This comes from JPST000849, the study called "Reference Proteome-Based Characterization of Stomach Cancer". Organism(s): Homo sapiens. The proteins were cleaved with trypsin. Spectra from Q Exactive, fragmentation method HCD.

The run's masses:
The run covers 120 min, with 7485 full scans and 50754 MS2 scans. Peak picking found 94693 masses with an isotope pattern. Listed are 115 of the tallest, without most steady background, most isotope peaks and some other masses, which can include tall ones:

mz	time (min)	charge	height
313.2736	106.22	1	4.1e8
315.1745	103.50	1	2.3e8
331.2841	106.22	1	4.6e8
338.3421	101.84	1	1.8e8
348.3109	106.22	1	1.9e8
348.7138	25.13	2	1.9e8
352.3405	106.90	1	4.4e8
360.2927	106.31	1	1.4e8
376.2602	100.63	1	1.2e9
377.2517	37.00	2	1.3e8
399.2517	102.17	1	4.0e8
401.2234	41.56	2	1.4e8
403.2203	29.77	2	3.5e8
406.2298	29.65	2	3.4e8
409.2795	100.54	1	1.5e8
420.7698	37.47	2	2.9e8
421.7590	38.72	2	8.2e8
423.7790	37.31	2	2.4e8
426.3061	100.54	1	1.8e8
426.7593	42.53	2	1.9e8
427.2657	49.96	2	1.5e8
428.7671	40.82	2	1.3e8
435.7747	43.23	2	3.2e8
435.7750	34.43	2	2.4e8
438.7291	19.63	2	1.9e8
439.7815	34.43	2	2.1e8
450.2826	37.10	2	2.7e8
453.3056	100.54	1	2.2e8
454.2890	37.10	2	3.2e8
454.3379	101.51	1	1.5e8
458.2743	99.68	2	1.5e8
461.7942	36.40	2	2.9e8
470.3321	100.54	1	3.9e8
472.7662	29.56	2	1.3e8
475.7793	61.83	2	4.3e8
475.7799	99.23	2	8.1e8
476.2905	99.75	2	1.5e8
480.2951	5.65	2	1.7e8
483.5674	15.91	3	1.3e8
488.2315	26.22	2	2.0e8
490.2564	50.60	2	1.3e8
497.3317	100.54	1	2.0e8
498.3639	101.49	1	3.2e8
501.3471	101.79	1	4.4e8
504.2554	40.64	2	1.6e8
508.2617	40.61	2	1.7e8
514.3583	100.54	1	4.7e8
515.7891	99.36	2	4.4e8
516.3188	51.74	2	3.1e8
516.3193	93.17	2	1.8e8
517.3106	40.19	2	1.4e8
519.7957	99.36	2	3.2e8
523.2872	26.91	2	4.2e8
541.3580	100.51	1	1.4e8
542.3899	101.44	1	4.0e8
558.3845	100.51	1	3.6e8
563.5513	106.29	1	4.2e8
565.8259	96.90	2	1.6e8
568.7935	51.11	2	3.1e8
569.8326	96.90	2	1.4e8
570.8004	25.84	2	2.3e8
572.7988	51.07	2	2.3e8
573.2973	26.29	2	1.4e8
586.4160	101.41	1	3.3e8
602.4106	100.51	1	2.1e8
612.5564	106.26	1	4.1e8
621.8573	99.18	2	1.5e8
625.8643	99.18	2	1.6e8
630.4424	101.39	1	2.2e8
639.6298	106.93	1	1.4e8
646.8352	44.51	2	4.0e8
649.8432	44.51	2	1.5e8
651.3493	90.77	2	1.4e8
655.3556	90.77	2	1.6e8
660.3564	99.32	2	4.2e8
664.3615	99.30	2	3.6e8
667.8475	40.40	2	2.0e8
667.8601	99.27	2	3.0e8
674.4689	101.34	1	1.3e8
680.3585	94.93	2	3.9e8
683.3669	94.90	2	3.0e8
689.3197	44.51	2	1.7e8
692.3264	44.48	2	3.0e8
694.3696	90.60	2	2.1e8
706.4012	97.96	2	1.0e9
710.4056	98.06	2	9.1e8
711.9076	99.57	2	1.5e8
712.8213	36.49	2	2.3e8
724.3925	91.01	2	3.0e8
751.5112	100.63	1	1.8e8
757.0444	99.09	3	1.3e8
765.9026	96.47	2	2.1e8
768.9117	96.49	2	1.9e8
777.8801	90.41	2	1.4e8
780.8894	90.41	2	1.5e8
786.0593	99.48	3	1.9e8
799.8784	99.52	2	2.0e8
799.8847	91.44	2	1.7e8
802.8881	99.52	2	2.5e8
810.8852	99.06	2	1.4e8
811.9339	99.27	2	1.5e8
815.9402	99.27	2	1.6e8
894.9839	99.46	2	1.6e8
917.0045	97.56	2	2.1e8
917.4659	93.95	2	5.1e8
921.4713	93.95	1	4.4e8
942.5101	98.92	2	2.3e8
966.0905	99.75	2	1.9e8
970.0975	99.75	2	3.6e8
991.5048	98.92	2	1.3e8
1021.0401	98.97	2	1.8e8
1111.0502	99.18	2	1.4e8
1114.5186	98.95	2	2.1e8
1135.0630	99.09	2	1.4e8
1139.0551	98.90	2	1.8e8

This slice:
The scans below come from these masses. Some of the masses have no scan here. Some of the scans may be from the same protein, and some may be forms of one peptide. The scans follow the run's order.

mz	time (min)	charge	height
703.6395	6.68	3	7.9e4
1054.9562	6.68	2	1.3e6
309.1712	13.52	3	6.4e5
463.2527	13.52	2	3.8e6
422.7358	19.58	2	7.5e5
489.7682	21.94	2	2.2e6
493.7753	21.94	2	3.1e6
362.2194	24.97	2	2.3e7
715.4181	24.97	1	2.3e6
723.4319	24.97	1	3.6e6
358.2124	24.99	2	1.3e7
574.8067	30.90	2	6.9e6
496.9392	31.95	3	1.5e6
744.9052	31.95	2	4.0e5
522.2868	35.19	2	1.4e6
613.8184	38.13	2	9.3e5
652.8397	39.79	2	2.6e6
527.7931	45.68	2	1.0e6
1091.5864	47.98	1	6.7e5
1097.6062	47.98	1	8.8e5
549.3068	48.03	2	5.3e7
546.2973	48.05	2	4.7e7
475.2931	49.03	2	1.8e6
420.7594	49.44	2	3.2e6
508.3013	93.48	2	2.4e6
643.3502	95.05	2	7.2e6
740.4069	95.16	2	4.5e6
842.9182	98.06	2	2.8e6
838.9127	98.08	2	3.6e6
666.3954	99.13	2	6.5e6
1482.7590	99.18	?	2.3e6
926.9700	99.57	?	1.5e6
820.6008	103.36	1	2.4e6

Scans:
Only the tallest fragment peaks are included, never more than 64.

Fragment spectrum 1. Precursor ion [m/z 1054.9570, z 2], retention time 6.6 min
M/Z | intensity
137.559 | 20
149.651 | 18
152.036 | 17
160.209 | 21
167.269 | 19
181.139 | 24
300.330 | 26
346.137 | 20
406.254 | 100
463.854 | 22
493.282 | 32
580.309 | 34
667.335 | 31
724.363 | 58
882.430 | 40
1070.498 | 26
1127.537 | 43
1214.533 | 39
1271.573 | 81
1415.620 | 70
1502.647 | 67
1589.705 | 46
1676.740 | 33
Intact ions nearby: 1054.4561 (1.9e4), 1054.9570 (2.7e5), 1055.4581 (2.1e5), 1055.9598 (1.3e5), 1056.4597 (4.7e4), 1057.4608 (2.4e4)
Proposed sequence: SSGNSSSSGSGSGSTSAGSSSPGAR[+6.0201]
Match confidence: 99%
Peak labels: 181.139 -> y1; 406.254 -> y4; 493.282 -> y5; 580.309 -> y6; 667.335 -> y7; 724.363 -> y8; 882.430 -> y10; 1070.498 -> y12; 1127.537 -> y13; 1271.573 -> y15; 1415.620 -> y17; 1589.705 -> y19; 1676.740 -> y20; 346.137 -> b4

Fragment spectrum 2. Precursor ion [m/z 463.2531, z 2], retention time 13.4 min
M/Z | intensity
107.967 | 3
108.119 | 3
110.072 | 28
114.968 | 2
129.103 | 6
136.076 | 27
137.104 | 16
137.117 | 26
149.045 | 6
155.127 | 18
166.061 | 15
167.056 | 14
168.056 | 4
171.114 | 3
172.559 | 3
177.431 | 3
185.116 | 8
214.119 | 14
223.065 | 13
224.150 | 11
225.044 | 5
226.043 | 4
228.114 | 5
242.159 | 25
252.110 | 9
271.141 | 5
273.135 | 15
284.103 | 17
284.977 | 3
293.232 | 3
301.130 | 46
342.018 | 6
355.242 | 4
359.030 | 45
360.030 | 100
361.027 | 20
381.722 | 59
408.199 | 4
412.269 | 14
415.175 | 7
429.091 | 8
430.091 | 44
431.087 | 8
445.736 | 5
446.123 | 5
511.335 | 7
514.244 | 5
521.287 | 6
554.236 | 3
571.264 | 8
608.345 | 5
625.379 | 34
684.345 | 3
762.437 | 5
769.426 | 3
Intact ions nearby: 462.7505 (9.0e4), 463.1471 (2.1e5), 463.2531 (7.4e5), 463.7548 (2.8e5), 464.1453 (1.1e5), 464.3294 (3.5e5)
Proposed sequence: YHNVGLSK[+8.0142]
Match confidence: 99%
Peak labels: 155.127 -> y1; 242.159 -> y2; 355.242 -> y3; 412.269 -> y4; 511.335 -> y5; 625.379 -> y6; 762.437 -> y7; 381.722 -> y7^2+; 301.130 -> b2; 415.175 -> b3; 514.244 -> b4; 571.264 -> b5; 684.345 -> b6; 137.117 -> y1-H2O; 224.150 -> y2-H2O; 608.345 -> y6-NH3; 554.236 -> b5-NH3; 273.135 -> a2; 171.114 -> int. GL; 214.119 -> int. NV; 252.110 -> int. HN; 271.141 -> int. NVG; 408.199 -> int. HNVG; 110.072 -> immonium H; 136.076 -> immonium Y

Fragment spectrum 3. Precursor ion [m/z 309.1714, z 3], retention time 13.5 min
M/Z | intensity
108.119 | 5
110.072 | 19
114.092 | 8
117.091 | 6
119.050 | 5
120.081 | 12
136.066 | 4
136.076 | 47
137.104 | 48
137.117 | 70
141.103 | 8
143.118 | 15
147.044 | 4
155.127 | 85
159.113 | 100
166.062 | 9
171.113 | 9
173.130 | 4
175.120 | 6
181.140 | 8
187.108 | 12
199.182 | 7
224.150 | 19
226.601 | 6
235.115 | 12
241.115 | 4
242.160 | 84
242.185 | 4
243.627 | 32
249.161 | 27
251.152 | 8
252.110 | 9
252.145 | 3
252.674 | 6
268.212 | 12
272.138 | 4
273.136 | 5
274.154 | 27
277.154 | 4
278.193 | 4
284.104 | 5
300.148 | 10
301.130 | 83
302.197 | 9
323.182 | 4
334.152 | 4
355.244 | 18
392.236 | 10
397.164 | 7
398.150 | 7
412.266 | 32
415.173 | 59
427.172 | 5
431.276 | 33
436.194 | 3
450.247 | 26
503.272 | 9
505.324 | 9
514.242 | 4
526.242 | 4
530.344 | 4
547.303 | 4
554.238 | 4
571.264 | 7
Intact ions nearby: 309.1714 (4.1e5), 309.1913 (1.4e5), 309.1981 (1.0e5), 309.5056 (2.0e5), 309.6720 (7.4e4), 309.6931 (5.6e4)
The same neutral mass as scan 2, in a different charge state and at about the same time. Recurring here: scan 2's b2, b3, b4, b5, y1, y2, y3 and y4.
Proposed sequence: YHNVGLSK[+8.0142]
Match confidence: 99%
Peak labels: 155.127 -> y1; 242.160 -> y2; 355.244 -> y3; 412.266 -> y4; 301.130 -> b2; 415.173 -> b3; 514.242 -> b4; 571.264 -> b5; 137.117 -> y1-H2O; 224.150 -> y2-H2O; 397.164 -> b3-H2O; 398.150 -> b3-NH3; 554.238 -> b5-NH3; 273.136 -> a2; 143.118 -> int. GL-CO; 171.113 -> int. GL; 252.110 -> int. HN; 110.072 -> immonium H; 136.076 -> immonium Y

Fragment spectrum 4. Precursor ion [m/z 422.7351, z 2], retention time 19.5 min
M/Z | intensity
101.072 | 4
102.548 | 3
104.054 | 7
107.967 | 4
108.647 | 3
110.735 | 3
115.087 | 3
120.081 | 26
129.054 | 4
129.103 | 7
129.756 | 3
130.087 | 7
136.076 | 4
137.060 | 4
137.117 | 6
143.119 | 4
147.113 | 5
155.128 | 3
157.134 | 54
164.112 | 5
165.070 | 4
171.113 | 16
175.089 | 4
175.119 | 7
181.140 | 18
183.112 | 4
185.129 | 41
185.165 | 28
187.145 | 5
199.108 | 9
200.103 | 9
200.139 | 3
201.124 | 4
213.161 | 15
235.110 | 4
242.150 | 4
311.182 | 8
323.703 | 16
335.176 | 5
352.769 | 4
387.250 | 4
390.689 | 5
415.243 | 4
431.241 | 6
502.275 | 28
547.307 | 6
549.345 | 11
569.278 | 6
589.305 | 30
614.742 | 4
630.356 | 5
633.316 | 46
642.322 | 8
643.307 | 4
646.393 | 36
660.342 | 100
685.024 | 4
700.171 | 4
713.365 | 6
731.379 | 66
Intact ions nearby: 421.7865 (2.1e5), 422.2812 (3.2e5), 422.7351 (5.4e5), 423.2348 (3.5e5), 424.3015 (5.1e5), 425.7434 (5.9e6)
Proposed sequence: IAASSSFR[+6.0201]
Match confidence: 99%
Peak labels: 181.140 -> y1; 415.243 -> y3; 502.275 -> y4; 589.305 -> y5; 660.342 -> y6; 731.379 -> y7; 185.129 -> b2; 164.112 -> y1-NH3; 311.182 -> y2-NH3; 713.365 -> y7-H2O; 157.134 -> a2; 235.110 -> int. SF; 120.081 -> immonium F

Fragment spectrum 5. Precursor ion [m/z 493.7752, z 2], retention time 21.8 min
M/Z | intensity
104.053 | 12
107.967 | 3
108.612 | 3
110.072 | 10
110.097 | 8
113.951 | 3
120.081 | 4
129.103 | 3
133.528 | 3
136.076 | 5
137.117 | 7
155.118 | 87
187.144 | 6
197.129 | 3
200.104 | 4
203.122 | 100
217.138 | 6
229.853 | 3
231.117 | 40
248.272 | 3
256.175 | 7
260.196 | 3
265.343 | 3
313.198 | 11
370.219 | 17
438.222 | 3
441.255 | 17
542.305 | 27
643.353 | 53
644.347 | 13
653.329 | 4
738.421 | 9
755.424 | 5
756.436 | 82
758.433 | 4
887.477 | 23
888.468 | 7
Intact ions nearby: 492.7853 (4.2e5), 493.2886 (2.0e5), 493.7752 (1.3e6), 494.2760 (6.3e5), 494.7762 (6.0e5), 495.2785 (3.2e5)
Proposed sequence: VMLTTAGGTK[+8.0142]
Match confidence: 99%
Peak labels: 256.175 -> y2; 313.198 -> y3; 370.219 -> y4; 441.255 -> y5; 542.305 -> y6; 643.353 -> y7; 756.436 -> y8; 887.477 -> y9; 231.117 -> b2; 137.117 -> y1-H2O; 738.421 -> y8-H2O; 203.122 -> a2; 104.053 -> immonium M

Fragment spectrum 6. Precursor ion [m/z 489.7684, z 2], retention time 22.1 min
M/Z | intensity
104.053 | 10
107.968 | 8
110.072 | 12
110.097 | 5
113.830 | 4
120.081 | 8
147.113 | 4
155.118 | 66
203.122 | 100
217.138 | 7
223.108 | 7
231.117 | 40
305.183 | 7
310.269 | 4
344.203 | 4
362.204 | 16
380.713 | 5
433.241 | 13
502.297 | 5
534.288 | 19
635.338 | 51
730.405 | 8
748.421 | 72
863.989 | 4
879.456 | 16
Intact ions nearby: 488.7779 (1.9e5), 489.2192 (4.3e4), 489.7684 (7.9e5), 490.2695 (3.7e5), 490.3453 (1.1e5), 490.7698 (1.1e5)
Relative to scan 5, this peptide measures about 8.01 Da lighter. Recurring here: scan 5's b2. Moved by the same mass: scan 5's y3 to 305.183, y4 to 362.204, y5 to 433.241, y6 to 534.288, y7 to 635.338.
Proposed sequence: VMLTTAGGTK
Match confidence: 99%
Peak labels: 147.113 -> y1; 305.183 -> y3; 362.204 -> y4; 433.241 -> y5; 534.288 -> y6; 635.338 -> y7; 748.421 -> y8; 879.456 -> y9; 231.117 -> b2; 344.203 -> b3; 730.405 -> y8-H2O; 203.122 -> a2; 104.053 -> immonium M

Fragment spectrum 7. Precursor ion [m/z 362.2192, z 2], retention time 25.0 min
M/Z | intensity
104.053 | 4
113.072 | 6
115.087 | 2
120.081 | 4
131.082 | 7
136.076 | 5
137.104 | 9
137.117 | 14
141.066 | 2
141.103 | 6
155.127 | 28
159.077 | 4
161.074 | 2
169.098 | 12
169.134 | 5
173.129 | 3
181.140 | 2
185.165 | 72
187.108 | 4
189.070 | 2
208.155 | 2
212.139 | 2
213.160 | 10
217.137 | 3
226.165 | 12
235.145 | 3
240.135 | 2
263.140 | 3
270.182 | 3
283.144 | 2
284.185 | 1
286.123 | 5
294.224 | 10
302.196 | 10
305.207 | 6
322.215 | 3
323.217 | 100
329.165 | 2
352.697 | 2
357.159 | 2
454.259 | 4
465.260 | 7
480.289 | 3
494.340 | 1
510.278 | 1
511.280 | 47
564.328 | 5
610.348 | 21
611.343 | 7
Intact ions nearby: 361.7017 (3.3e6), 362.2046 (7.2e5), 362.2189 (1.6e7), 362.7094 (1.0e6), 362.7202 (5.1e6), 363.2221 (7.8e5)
Proposed sequence: LVGMPAK[+8.0142]
Match confidence: 99%
Peak labels: 155.127 -> y1; 226.165 -> y2; 323.217 -> y3; 454.259 -> y4; 511.280 -> y5; 610.348 -> y6; 213.160 -> b2; 270.182 -> b3; 137.117 -> y1-H2O; 208.155 -> y2-H2O; 305.207 -> y3-H2O; 185.165 -> a2; 141.103 -> int. PA-CO; 161.074 -> int. GM-CO; 169.098 -> int. PA; 189.070 -> int. GM; 286.123 -> int. GMP; 357.159 -> int. GMPA; 104.053 -> immonium M

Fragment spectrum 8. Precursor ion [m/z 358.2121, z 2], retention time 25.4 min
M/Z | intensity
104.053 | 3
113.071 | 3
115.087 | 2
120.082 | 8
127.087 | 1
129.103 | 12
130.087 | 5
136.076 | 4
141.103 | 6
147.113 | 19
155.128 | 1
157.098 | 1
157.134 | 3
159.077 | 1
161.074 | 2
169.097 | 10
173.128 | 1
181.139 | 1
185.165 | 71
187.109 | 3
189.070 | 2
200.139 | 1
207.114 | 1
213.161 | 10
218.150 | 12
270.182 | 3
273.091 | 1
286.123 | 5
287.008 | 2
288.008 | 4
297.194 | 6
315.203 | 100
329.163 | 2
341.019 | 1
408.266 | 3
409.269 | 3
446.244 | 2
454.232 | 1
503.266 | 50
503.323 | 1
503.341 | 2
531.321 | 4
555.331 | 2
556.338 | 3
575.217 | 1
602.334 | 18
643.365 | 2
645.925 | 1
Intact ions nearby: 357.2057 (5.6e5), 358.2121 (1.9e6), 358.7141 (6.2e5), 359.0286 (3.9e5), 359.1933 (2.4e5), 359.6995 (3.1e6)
Compared with scan 7, the neutral mass is about 8.01 Da lighter. Shared peaks include scan 7's b2 and b3. Shifted by that mass: that scan's y1 to 147.113, y2 to 218.150, y3 to 315.203, y4 to 446.244, y5 to 503.266.
Proposed sequence: LVGMPAK
Match confidence: 99%
Peak labels: 147.113 -> y1; 218.150 -> y2; 315.203 -> y3; 446.244 -> y4; 503.266 -> y5; 602.334 -> y6; 213.161 -> b2; 270.182 -> b3; 129.103 -> y1-H2O; 130.087 -> y1-NH3; 200.139 -> y2-H2O; 297.194 -> y3-H2O; 185.165 -> a2; 141.103 -> int. PA-CO; 157.098 -> int. VG; 161.074 -> int. GM-CO; 169.097 -> int. PA; 189.070 -> int. GM; 286.123 -> int. GMP; 104.053 -> immonium M

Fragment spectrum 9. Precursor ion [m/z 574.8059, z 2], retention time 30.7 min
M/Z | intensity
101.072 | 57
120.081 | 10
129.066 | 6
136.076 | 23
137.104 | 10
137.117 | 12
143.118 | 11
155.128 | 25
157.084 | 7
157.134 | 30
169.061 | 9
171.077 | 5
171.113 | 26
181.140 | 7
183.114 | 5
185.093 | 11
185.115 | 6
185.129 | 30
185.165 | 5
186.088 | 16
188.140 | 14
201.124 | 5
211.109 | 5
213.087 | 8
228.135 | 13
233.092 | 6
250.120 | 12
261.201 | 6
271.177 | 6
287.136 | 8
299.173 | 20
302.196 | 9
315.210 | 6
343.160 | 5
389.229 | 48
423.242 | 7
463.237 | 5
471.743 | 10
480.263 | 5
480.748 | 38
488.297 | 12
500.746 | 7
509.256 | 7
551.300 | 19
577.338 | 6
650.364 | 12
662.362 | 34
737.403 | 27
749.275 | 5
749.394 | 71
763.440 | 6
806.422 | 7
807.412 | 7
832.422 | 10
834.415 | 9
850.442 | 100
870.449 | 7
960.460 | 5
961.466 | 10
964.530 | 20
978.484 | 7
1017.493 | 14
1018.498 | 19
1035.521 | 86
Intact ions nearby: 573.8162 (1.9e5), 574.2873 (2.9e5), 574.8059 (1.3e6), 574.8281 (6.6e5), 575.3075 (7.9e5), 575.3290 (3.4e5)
Proposed sequence: IGQTSSSVSFK[+8.0142]
Match confidence: 99%
Peak labels: 155.128 -> y1; 302.196 -> y2; 389.229 -> y3; 488.297 -> y4; 662.362 -> y6; 749.394 -> y7; 850.442 -> y8; 1035.521 -> y10; 171.113 -> b2; 299.173 -> b3; 137.117 -> y1-H2O; 961.466 -> y9-NH3; 480.748 -> y9-H2O^2+; 1018.498 -> y10-NH3; 509.256 -> y10-H2O^2+; 143.118 -> a2; 271.177 -> a3; 186.088 -> int. GQ; 287.136 -> int. GQT; 101.072 -> immonium Q; 120.081 -> immonium F

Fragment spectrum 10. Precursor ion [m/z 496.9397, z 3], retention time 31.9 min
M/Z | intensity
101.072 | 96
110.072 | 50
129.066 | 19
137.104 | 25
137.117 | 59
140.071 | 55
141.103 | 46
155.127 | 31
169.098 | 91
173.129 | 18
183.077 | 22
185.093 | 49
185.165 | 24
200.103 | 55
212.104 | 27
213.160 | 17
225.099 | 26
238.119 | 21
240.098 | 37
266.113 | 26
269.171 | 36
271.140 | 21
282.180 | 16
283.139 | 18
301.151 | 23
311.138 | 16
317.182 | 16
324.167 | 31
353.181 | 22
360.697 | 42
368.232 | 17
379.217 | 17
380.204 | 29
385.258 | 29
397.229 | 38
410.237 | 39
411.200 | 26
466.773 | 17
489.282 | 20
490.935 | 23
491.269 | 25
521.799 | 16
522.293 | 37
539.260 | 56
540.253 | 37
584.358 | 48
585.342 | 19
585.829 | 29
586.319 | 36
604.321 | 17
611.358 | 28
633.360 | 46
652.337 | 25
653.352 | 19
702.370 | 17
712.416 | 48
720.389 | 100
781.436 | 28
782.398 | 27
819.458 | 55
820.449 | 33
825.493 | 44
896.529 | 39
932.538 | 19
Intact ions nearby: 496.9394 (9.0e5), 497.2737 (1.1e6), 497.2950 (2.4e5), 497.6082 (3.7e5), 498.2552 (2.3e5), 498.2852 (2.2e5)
Proposed sequence: QTAQQIVSHVQNK[+8.0142]
Match confidence: 99%
Peak labels: 155.127 -> y1; 269.171 -> y2; 397.229 -> y3; 633.360 -> y5; 317.182 -> y5^2+; 720.389 -> y6; 360.697 -> y6^2+; 819.458 -> y7; 410.237 -> y7^2+; 932.538 -> y8; 466.773 -> y8^2+; 301.151 -> b3; 137.117 -> y1-H2O; 379.217 -> y3-H2O; 380.204 -> y3-NH3; 521.799 -> y9-H2O^2+; 522.293 -> y9-NH3^2+; 585.829 -> y10-H2O^2+; 586.319 -> y10-NH3^2+; 212.104 -> b2-H2O; 283.139 -> b3-H2O; 411.200 -> b4-H2O; 539.260 -> b5-H2O; 652.337 -> b6-H2O; 101.072 -> a1; 490.935 -> p-H2O^3+; 491.269 -> p-NH3^3+; 185.165 -> int. IV-CO; 200.103 -> int. AQ; 213.160 -> int. IV; 225.099 -> int. SH; 324.167 -> int. VSH; 110.072 -> immonium H

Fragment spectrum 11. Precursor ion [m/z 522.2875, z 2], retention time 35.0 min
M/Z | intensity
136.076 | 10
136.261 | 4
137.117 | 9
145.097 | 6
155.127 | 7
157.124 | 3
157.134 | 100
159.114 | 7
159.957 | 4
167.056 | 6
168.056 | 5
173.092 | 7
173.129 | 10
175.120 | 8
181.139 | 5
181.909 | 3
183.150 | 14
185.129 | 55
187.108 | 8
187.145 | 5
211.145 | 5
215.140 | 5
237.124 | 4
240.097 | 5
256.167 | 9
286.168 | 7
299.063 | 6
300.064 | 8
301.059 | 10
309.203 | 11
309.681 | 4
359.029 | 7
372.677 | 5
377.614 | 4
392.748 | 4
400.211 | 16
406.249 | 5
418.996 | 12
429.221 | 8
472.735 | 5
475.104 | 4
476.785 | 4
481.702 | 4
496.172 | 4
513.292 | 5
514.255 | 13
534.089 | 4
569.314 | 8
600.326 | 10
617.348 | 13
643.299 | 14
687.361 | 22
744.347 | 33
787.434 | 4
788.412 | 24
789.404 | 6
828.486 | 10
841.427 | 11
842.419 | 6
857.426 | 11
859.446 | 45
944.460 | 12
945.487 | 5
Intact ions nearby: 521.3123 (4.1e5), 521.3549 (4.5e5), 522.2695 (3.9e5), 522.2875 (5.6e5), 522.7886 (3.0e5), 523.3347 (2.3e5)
Proposed sequence: ALATSSINMK[+8.0142]
Match confidence: 99%
Peak labels: 155.127 -> y1; 286.168 -> y2; 400.211 -> y3; 513.292 -> y4; 600.326 -> y5; 687.361 -> y6; 788.412 -> y7; 859.446 -> y8; 185.129 -> b2; 256.167 -> b3; 137.117 -> y1-H2O; 841.427 -> y8-H2O; 842.419 -> y8-NH3; 157.134 -> a2; 145.097 -> int. AT-CO; 173.092 -> int. AT

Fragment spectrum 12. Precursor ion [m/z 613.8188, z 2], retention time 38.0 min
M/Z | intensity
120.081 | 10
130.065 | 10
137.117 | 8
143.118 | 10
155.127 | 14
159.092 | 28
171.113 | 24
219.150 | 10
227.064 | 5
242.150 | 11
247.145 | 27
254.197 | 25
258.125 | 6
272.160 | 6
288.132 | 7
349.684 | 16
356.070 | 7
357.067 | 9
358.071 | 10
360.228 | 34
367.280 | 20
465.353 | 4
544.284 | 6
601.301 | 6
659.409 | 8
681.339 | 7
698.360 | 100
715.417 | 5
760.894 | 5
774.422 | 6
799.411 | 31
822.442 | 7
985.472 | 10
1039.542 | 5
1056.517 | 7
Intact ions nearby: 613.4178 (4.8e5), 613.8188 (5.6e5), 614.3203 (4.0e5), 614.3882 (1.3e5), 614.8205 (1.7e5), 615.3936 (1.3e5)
Proposed sequence: VAAWTPGPASNR
Match confidence: 99%
Peak labels: 544.284 -> y5; 601.301 -> y6; 698.360 -> y7; 349.684 -> y7^2+; 799.411 -> y8; 985.472 -> y9; 1056.517 -> y10; 171.113 -> b2; 242.150 -> b3; 681.339 -> y7-NH3; 143.118 -> a2; 258.125 -> int. AW; 288.132 -> int. WT; 159.092 -> immonium W

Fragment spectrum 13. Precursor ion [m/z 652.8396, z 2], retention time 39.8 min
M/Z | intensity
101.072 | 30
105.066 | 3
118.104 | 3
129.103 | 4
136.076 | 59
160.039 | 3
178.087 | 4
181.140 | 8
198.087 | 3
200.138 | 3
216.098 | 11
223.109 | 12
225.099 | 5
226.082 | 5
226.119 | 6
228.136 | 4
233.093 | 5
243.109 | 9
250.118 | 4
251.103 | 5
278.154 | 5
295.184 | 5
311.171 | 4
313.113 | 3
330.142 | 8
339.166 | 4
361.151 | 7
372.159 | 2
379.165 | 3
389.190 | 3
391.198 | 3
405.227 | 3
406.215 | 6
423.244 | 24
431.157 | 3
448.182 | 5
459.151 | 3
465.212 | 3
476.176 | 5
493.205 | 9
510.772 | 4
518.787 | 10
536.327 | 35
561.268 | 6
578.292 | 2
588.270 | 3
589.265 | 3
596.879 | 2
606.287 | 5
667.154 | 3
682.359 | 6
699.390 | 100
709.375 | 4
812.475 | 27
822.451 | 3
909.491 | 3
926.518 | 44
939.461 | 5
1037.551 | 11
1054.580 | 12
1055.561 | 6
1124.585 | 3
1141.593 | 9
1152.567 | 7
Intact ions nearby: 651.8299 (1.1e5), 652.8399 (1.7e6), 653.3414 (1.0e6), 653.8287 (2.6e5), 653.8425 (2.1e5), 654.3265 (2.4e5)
Proposed sequence: YSQNIYIQNR[+6.0201]
Match confidence: 99%
Peak labels: 181.140 -> y1; 295.184 -> y2; 423.244 -> y3; 536.327 -> y4; 699.390 -> y5; 812.475 -> y6; 926.518 -> y7; 1054.580 -> y8; 1141.593 -> y9; 251.103 -> b2; 379.165 -> b3; 493.205 -> b4; 606.287 -> b5; 278.154 -> y2-NH3; 406.215 -> y3-NH3; 682.359 -> y5-NH3; 909.491 -> y7-NH3; 1037.551 -> y8-NH3; 1124.585 -> y9-NH3; 233.093 -> b2-H2O; 361.151 -> b3-H2O; 476.176 -> b4-NH3; 588.270 -> b5-H2O; 589.265 -> b5-NH3; 223.109 -> a2; 465.212 -> a4; 578.292 -> a5; 198.087 -> int. SQ-H2O; 200.138 -> int. NI-CO; 216.098 -> int. SQ; 228.136 -> int. NI; 243.109 -> int. QN; 330.142 -> int. SQN; 391.198 -> int. NIY; 101.072 -> immonium Q; 136.076 -> immonium Y

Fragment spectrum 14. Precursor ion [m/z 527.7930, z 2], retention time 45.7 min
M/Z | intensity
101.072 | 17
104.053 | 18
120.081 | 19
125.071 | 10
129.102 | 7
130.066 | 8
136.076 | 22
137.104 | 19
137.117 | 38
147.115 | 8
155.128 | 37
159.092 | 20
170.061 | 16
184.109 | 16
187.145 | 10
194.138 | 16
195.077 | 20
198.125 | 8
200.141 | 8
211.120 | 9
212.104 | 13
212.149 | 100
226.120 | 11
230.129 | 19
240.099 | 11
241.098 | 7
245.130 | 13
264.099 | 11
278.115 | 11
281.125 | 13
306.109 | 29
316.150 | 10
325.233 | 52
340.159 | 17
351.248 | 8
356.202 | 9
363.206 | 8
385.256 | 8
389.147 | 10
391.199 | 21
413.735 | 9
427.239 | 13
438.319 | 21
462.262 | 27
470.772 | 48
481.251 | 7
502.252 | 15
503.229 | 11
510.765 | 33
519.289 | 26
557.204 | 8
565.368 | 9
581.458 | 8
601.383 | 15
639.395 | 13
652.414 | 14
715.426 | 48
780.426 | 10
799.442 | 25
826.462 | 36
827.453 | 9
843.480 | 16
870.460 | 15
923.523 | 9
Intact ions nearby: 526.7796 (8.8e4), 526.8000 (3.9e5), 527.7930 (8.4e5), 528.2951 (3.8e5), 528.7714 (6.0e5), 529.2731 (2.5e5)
Proposed sequence: NPQNYLLGK[+8.0142]
Match confidence: 99%
Peak labels: 155.128 -> y1; 212.149 -> y2; 325.233 -> y3; 438.319 -> y4; 601.383 -> y5; 715.426 -> y6; 843.480 -> y7; 470.772 -> y8^2+; 212.104 -> b2; 340.159 -> b3; 137.117 -> y1-H2O; 194.138 -> y2-H2O; 826.462 -> y7-NH3; 413.735 -> y7-NH3^2+; 462.262 -> y8-NH3^2+; 195.077 -> b2-NH3; 184.109 -> a2; 198.125 -> int. PQ-CO; 226.120 -> int. PQ; 278.115 -> int. NY; 391.199 -> int. NYL; 503.229 -> int. PQNY; 101.072 -> immonium Q; 136.076 -> immonium Y

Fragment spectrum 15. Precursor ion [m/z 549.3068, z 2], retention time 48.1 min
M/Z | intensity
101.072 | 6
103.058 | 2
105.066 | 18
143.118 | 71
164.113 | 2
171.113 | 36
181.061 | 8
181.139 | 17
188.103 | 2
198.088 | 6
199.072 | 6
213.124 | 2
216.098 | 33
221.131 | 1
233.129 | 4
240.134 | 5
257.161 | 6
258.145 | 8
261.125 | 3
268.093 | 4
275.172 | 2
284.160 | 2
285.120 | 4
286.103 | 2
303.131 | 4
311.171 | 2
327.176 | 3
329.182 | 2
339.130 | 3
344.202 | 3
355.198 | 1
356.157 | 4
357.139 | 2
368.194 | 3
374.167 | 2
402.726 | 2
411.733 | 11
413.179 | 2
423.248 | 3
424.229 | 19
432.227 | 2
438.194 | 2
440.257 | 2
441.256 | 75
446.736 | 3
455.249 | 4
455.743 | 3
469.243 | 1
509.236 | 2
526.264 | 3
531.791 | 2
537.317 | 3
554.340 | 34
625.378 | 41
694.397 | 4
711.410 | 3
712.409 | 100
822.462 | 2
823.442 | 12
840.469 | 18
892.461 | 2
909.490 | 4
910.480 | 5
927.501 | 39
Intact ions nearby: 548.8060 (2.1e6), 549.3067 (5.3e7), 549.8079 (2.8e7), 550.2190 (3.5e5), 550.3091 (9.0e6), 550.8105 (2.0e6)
Proposed sequence: GLSQSALPYR[+6.0201]
Match confidence: 99%
Peak labels: 181.139 -> y1; 344.202 -> y2; 441.256 -> y3; 554.340 -> y4; 625.378 -> y5; 712.409 -> y6; 840.469 -> y7; 927.501 -> y8; 171.113 -> b2; 258.145 -> b3; 164.113 -> y1-NH3; 327.176 -> y2-NH3; 423.248 -> y3-H2O; 424.229 -> y3-NH3; 537.317 -> y4-NH3; 694.397 -> y6-H2O; 822.462 -> y7-H2O; 823.442 -> y7-NH3; 411.733 -> y7-H2O^2+; 909.490 -> y8-H2O; 910.480 -> y8-NH3; 455.249 -> y8-H2O^2+; 455.743 -> y8-NH3^2+; 240.134 -> b3-H2O; 368.194 -> b4-H2O; 526.264 -> b6-H2O; 143.118 -> a2; 188.103 -> int. SQ-CO; 198.088 -> int. SQ-H2O; 216.098 -> int. SQ; 233.129 -> int. PY-CO; 261.125 -> int. PY; 285.120 -> int. SQS-H2O; 303.131 -> int. SQS; 311.171 -> int. LSQ-H2O; 329.182 -> int. LSQ; 374.167 -> int. SQSA; 101.072 -> immonium Q

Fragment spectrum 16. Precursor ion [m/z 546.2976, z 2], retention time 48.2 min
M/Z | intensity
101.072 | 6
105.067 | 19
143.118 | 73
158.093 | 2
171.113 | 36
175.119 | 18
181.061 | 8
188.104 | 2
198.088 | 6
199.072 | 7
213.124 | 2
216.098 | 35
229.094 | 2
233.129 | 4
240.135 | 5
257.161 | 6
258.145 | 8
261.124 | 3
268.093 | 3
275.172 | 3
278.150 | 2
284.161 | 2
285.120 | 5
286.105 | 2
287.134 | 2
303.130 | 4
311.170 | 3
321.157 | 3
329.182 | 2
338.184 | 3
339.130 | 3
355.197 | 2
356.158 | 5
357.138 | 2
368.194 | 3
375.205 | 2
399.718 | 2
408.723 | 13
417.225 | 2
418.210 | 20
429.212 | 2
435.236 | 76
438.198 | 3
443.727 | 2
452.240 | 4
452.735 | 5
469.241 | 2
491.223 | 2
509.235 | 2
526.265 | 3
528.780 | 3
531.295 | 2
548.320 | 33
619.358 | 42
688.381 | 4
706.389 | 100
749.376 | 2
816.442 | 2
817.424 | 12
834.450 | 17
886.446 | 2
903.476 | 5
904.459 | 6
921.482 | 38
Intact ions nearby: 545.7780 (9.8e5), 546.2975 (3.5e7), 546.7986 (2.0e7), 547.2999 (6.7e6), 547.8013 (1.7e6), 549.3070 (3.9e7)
Relative to scan 15, this peptide measures about 6.02 Da lighter. The peaks in common include scan 15's b2 and b3. Moved by the same mass: that scan's y1 to 175.119, y2 to 338.184, y3 to 435.236, y4 to 548.320, y5 to 619.358.
Proposed sequence: GLSQSALPYR
Match confidence: 99%
Peak labels: 175.119 -> y1; 338.184 -> y2; 435.236 -> y3; 548.320 -> y4; 619.358 -> y5; 706.389 -> y6; 834.450 -> y7; 921.482 -> y8; 171.113 -> b2; 258.145 -> b3; 158.093 -> y1-NH3; 321.157 -> y2-NH3; 417.225 -> y3-H2O; 418.210 -> y3-NH3; 531.295 -> y4-NH3; 688.381 -> y6-H2O; 816.442 -> y7-H2O; 817.424 -> y7-NH3; 408.723 -> y7-H2O^2+; 903.476 -> y8-H2O; 904.459 -> y8-NH3; 452.240 -> y8-H2O^2+; 452.735 -> y8-NH3^2+; 240.135 -> b3-H2O; 368.194 -> b4-H2O; 526.265 -> b6-H2O; 143.118 -> a2; 188.104 -> int. SQ-CO; 198.088 -> int. SQ-H2O; 216.098 -> int. SQ; 233.129 -> int. PY-CO; 261.124 -> int. PY; 285.120 -> int. SQS-H2O; 287.134 -> int. QSA; 303.130 -> int. SQS; 311.170 -> int. LSQ-H2O; 329.182 -> int. LSQ; 101.072 -> immonium Q

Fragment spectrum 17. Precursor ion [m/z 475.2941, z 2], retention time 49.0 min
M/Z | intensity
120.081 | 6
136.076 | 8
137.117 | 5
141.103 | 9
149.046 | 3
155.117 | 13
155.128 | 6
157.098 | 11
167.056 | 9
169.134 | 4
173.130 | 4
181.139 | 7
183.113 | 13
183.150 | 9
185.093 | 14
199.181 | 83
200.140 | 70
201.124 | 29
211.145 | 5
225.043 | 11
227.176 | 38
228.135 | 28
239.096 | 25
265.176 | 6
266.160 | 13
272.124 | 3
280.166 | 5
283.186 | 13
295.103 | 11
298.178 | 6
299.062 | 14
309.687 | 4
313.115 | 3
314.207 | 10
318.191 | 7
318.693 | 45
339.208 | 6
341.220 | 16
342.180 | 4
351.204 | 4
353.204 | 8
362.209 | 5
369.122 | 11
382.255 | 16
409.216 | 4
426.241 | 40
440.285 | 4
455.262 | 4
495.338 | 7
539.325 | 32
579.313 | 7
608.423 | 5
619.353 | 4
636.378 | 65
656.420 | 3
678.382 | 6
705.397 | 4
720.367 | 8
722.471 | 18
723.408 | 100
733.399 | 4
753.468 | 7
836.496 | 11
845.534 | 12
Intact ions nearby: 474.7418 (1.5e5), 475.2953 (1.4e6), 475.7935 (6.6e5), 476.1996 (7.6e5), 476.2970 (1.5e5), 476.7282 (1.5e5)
Proposed sequence: LLSPLSSAR[+6.0201]
Match confidence: 99%
Peak labels: 181.139 -> y1; 339.208 -> y3; 426.241 -> y4; 539.325 -> y5; 636.378 -> y6; 318.693 -> y6^2+; 723.408 -> y7; 362.209 -> y7^2+; 836.496 -> y8; 227.176 -> b2; 314.207 -> b3; 409.216 -> y4-NH3; 619.353 -> y6-NH3; 309.687 -> y6-H2O^2+; 705.397 -> y7-H2O; 353.204 -> y7-H2O^2+; 199.181 -> a2; 157.098 -> int. SP-CO; 173.130 -> int. LS-CO; 183.113 -> int. LS-H2O; 183.150 -> int. PL-CO; 185.093 -> int. SP; 201.124 -> int. LS; 211.145 -> int. PL; 280.166 -> int. LSP-H2O; 298.178 -> int. LSP

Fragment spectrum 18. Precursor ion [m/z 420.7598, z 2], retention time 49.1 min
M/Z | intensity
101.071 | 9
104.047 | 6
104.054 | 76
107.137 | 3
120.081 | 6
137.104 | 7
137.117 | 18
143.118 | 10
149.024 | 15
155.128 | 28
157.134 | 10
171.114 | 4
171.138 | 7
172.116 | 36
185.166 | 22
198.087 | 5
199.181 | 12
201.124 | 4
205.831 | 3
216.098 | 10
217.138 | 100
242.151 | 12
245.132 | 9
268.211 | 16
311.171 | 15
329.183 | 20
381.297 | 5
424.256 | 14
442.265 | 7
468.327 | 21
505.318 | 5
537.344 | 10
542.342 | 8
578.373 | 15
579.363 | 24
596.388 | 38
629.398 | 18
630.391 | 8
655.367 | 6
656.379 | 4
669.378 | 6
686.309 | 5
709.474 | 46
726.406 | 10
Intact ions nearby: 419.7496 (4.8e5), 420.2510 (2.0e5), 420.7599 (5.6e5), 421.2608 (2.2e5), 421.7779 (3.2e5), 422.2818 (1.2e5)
Proposed sequence: MLQSLLK[+8.0142]
Match confidence: 70%
Competing matches: MLQSIIK[+8.0142] (prob. 25%)
The I/L forms fit the peaks equally well.
Peak labels, taking the likeliest candidate: 155.128 -> y1; 268.211 -> y2; 381.297 -> y3; 468.327 -> y4; 596.388 -> y5; 709.474 -> y6; 245.132 -> b2; 137.117 -> y1-H2O; 578.373 -> y5-H2O; 579.363 -> y5-NH3; 217.138 -> a2; 198.087 -> int. QS-H2O; 201.124 -> int. SL; 216.098 -> int. QS; 242.151 -> int. LQ; 311.171 -> int. LQS-H2O; 329.183 -> int. LQS; 442.265 -> int. LQSL; 101.071 -> immonium Q; 104.054 -> immonium M

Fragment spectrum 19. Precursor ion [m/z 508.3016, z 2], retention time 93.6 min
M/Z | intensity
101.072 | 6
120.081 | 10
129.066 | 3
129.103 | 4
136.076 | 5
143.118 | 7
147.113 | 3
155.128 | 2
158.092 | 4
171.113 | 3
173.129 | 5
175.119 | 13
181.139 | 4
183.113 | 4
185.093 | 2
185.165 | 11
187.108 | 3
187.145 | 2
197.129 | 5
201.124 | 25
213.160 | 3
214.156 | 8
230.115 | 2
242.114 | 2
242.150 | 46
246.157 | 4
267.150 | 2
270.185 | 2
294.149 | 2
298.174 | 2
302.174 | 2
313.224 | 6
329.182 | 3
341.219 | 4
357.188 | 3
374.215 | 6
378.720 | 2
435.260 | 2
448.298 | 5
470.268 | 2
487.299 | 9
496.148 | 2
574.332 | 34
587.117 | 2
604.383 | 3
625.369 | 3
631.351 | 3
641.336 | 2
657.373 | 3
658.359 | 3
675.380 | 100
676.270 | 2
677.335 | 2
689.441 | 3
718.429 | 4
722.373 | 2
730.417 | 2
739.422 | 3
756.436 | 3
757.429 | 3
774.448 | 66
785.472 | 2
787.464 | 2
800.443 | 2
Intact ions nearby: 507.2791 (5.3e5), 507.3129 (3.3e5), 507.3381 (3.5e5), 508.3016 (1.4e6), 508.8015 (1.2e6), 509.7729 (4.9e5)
Proposed sequence: AGIVTSLQAR
Match confidence: 99%
Peak labels: 175.119 -> y1; 246.157 -> y2; 374.215 -> y3; 487.299 -> y4; 574.332 -> y5; 675.380 -> y6; 774.448 -> y7; 129.066 -> b2; 242.150 -> b3; 341.219 -> b4; 158.092 -> y1-NH3; 357.188 -> y3-NH3; 470.268 -> y4-NH3; 657.373 -> y6-H2O; 658.359 -> y6-NH3; 756.436 -> y7-H2O; 757.429 -> y7-NH3; 378.720 -> y7-H2O^2+; 435.260 -> y8-H2O^2+; 101.072 -> a2; 214.156 -> a3; 313.224 -> a4; 143.118 -> int. GI-CO; 171.113 -> int. GI; 173.129 -> int. VT-CO; 183.113 -> int. VT-H2O; 185.165 -> int. IV-CO; 201.124 -> int. VT; 213.160 -> int. IV; 302.174 -> int. TSL; 329.182 -> int. SLQ

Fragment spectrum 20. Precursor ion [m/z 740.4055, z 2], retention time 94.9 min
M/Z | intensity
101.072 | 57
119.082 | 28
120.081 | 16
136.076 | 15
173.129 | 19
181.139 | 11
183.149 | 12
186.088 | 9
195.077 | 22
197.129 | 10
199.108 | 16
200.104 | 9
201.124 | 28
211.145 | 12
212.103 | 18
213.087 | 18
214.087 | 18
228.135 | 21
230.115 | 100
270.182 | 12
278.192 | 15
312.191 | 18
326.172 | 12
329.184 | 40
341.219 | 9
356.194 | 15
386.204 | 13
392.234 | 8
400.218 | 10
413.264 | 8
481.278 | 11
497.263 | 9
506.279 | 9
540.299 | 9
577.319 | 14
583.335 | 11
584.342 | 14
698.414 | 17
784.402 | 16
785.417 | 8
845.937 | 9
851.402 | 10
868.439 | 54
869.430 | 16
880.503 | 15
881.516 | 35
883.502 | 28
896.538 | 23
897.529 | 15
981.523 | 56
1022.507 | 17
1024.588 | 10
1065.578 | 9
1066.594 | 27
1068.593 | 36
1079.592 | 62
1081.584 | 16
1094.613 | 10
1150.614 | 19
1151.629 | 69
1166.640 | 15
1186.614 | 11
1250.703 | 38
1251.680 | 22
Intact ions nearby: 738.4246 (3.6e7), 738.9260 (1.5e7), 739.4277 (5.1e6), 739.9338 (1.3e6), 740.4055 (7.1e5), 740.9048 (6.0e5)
Proposed sequence: TQVGLIQYANNPR[+6.0201]
Match confidence: 99%
Peak labels: 181.139 -> y1; 278.192 -> y2; 392.234 -> y3; 506.279 -> y4; 577.319 -> y5; 868.439 -> y7; 981.523 -> y8; 1094.613 -> y9; 1151.629 -> y10; 1250.703 -> y11; 230.115 -> b2; 329.184 -> b3; 386.204 -> b4; 212.103 -> b2-H2O; 213.087 -> b2-NH3; 481.278 -> b5-H2O; 270.182 -> int. VGL; 101.072 -> immonium Q; 136.076 -> immonium Y

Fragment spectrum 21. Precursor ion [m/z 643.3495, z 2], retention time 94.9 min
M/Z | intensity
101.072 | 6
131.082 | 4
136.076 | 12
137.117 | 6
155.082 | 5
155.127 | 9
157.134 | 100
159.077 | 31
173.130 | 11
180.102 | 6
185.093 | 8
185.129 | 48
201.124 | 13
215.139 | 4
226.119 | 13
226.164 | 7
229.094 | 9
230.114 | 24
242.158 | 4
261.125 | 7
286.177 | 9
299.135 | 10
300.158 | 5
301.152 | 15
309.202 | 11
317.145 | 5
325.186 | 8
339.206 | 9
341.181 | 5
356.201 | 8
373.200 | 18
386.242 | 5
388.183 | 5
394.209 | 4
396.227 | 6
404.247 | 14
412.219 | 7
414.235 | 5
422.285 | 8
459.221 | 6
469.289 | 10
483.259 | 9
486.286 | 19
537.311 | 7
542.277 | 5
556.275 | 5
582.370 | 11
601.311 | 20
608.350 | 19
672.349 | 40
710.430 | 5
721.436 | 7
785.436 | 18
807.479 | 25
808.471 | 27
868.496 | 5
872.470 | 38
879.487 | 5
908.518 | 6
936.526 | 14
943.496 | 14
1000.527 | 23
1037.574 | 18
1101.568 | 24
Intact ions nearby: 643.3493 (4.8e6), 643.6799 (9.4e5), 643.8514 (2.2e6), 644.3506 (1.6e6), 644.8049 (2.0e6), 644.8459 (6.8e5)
Proposed sequence: AITGASLADIM[+15.9949]AK[+8.0142]
Match confidence: 99%
Peak labels: 155.127 -> y1; 226.164 -> y2; 373.200 -> y3; 486.286 -> y4; 601.311 -> y5; 672.349 -> y6; 785.436 -> y7; 872.470 -> y8; 943.496 -> y9; 1000.527 -> y10; 1101.568 -> y11; 185.129 -> b2; 286.177 -> b3; 414.235 -> b5; 137.117 -> y1-H2O; 309.202 -> y3-CH4SO; 422.285 -> y4-CH4SO; 537.311 -> y5-CH4SO; 608.350 -> y6-CH4SO; 721.436 -> y7-CH4SO; 808.471 -> y8-CH4SO; 936.526 -> y10-CH4SO; 1037.574 -> y11-CH4SO; 325.186 -> b4-H2O; 396.227 -> b5-H2O; 483.259 -> b6-H2O; 157.134 -> a2; 386.242 -> a5; 131.082 -> int. TG-CO; 159.077 -> int. TG; 173.130 -> int. SL-CO; 201.124 -> int. SL; 215.139 -> int. IT; 230.114 -> int. TGA; 261.125 -> int. IM[+15.9949]; 300.158 -> int. LAD; 317.145 -> int. TGAS

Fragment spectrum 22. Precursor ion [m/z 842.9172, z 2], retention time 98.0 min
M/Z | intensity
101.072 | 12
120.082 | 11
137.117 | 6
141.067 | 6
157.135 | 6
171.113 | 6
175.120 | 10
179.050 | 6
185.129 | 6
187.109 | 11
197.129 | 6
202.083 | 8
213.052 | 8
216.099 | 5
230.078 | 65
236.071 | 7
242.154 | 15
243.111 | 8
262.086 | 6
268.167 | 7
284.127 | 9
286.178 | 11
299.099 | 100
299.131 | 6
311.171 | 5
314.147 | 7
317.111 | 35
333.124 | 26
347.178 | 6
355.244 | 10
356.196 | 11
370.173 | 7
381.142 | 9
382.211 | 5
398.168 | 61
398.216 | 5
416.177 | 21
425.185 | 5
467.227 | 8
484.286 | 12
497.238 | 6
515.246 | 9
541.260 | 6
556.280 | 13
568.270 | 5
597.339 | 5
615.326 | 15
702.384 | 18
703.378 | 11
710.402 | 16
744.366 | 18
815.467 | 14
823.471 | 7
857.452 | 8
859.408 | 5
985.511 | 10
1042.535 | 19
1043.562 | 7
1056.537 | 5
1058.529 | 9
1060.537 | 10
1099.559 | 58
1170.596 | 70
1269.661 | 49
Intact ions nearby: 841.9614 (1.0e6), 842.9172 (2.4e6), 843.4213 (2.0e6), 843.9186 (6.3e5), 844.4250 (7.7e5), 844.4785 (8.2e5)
Proposed sequence: NDSVVAGGGAIEMELSK[+8.0142]
Match confidence: 99%
Peak labels: 355.244 -> y3; 484.286 -> y4; 615.326 -> y5; 744.366 -> y6; 857.452 -> y7; 985.511 -> y9; 1042.535 -> y10; 1099.559 -> y11; 1170.596 -> y12; 1269.661 -> y13; 230.078 -> b2; 317.111 -> b3; 416.177 -> b4; 515.246 -> b5; 137.117 -> y1-H2O; 213.052 -> b2-NH3; 299.099 -> b3-H2O; 398.168 -> b4-H2O; 497.238 -> b5-H2O; 568.270 -> b6-H2O; 202.083 -> a2; 157.135 -> int. AI-CO; 171.113 -> int. VA; 185.129 -> int. AI; 187.109 -> int. SV; 243.111 -> int. AGGG; 268.167 -> int. SVV-H2O; 286.178 -> int. SVV

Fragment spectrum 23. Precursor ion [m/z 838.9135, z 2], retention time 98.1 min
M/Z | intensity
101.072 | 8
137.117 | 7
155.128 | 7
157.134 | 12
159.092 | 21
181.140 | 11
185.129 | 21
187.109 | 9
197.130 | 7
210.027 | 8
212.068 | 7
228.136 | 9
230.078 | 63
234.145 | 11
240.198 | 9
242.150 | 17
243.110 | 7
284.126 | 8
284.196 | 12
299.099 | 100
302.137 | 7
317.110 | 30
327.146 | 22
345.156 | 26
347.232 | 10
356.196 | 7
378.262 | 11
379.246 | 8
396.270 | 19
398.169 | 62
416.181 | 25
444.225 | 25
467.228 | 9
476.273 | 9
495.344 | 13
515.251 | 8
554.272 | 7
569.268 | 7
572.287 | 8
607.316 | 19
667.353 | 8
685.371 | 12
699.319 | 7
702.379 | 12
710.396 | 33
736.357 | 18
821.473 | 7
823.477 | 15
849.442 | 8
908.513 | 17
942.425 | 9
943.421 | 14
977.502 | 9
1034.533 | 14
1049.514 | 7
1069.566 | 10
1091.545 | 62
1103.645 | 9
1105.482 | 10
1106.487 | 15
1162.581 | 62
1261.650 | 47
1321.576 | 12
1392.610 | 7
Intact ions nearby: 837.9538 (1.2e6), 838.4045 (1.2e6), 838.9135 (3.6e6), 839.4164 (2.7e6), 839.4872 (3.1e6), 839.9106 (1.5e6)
Relative to scan 22, this peptide measures about 8.01 Da lighter. Recurring here: scan 22's b2, b3, b4 and b5. Shifted by that mass: scan 22's y3 to 347.232, y4 to 476.273, y5 to 607.316, y6 to 736.357, y7 to 849.442.
Proposed sequence: NDSVVAGGGAIEMELSK
Match confidence: 99%
Peak labels: 234.145 -> y2; 347.232 -> y3; 476.273 -> y4; 607.316 -> y5; 736.357 -> y6; 849.442 -> y7; 977.502 -> y9; 1091.545 -> y11; 1162.581 -> y12; 1261.650 -> y13; 230.078 -> b2; 317.110 -> b3; 416.181 -> b4; 515.251 -> b5; 212.068 -> b2-H2O; 299.099 -> b3-H2O; 398.169 -> b4-H2O; 157.134 -> int. AI-CO; 185.129 -> int. AI; 187.109 -> int. SV; 228.136 -> int. VAG; 242.150 -> int. GAI; 243.110 -> int. AGGG; 284.126 -> int. DSV-H2O; 302.137 -> int. DSV

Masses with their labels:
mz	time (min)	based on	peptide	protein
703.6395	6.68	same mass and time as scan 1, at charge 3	SSGNSSSSGSGSGSTSAGSSSPGAR[+6.0201]	ASPH
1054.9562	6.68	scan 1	SSGNSSSSGSGSGSTSAGSSSPGAR[+6.0201]	ASPH
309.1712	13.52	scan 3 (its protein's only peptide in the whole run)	YHNVGLSK[+8.0142]	HNRNPD (rests on one peptide)
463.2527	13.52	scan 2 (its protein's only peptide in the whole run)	YHNVGLSK[+8.0142]	HNRNPD (rests on one peptide)
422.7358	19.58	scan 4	IAASSSFR[+6.0201]	SH3GL1
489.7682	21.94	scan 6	VMLTTAGGTK	MYO6
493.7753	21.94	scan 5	VMLTTAGGTK[+8.0142]	MYO6
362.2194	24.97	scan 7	LVGMPAK[+8.0142]	HSPA9
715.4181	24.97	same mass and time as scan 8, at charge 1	LVGMPAK	HSPA9
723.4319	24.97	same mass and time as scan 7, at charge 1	LVGMPAK[+8.0142]	HSPA9
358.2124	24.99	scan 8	LVGMPAK	HSPA9
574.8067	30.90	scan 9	IGQTSSSVSFK[+8.0142]	ITGA2
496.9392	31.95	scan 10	QTAQQIVSHVQNK[+8.0142]	FAM120A
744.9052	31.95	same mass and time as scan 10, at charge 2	QTAQQIVSHVQNK[+8.0142]	FAM120A
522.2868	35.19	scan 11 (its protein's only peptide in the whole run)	ALATSSINMK[+8.0142]	EHBP1 (rests on one peptide)
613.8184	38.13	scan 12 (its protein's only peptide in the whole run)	VAAWTPGPASNR	TONSL (rests on one peptide)
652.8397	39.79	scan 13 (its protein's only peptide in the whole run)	YSQNIYIQNR[+6.0201]	PKP2 (rests on one peptide)
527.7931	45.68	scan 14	NPQNYLLGK[+8.0142]	RAPH1
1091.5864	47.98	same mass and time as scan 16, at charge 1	GLSQSALPYR	RPS13
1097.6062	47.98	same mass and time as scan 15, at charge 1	GLSQSALPYR[+6.0201]	RPS13
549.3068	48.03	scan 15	GLSQSALPYR[+6.0201]	RPS13
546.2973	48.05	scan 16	GLSQSALPYR	RPS13
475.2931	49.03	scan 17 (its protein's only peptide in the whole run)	LLSPLSSAR[+6.0201]	RAVER1 (rests on one peptide)
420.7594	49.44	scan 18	MLQSLLK[+8.0142] (I or L uncertain)	MYO6 (or a close relative)
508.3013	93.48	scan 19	AGIVTSLQAR	MCM2
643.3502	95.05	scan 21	AITGASLADIM[+15.9949]AK[+8.0142]	RPL24
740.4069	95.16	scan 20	TQVGLIQYANNPR[+6.0201]	ITGA2
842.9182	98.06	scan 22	NDSVVAGGGAIEMELSK[+8.0142]	CCT7
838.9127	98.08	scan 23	NDSVVAGGGAIEMELSK	CCT7
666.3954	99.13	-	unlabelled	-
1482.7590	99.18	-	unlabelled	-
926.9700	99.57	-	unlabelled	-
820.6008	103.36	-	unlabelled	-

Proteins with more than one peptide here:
- Scans 5, 6 and 18: 2 peptides of Unconventional myosin-VI (MYO6, Q9UM54). These scans cover residues 394-403 and 1288-1294 of its 1294 residues. 1 of the peptides could also come from a close relative.
- Scans 9 and 20: 2 peptides of Integrin alpha-2 (ITGA2, P17301). These scans cover residues 209-221 and 1028-1038 of its 1181 residues.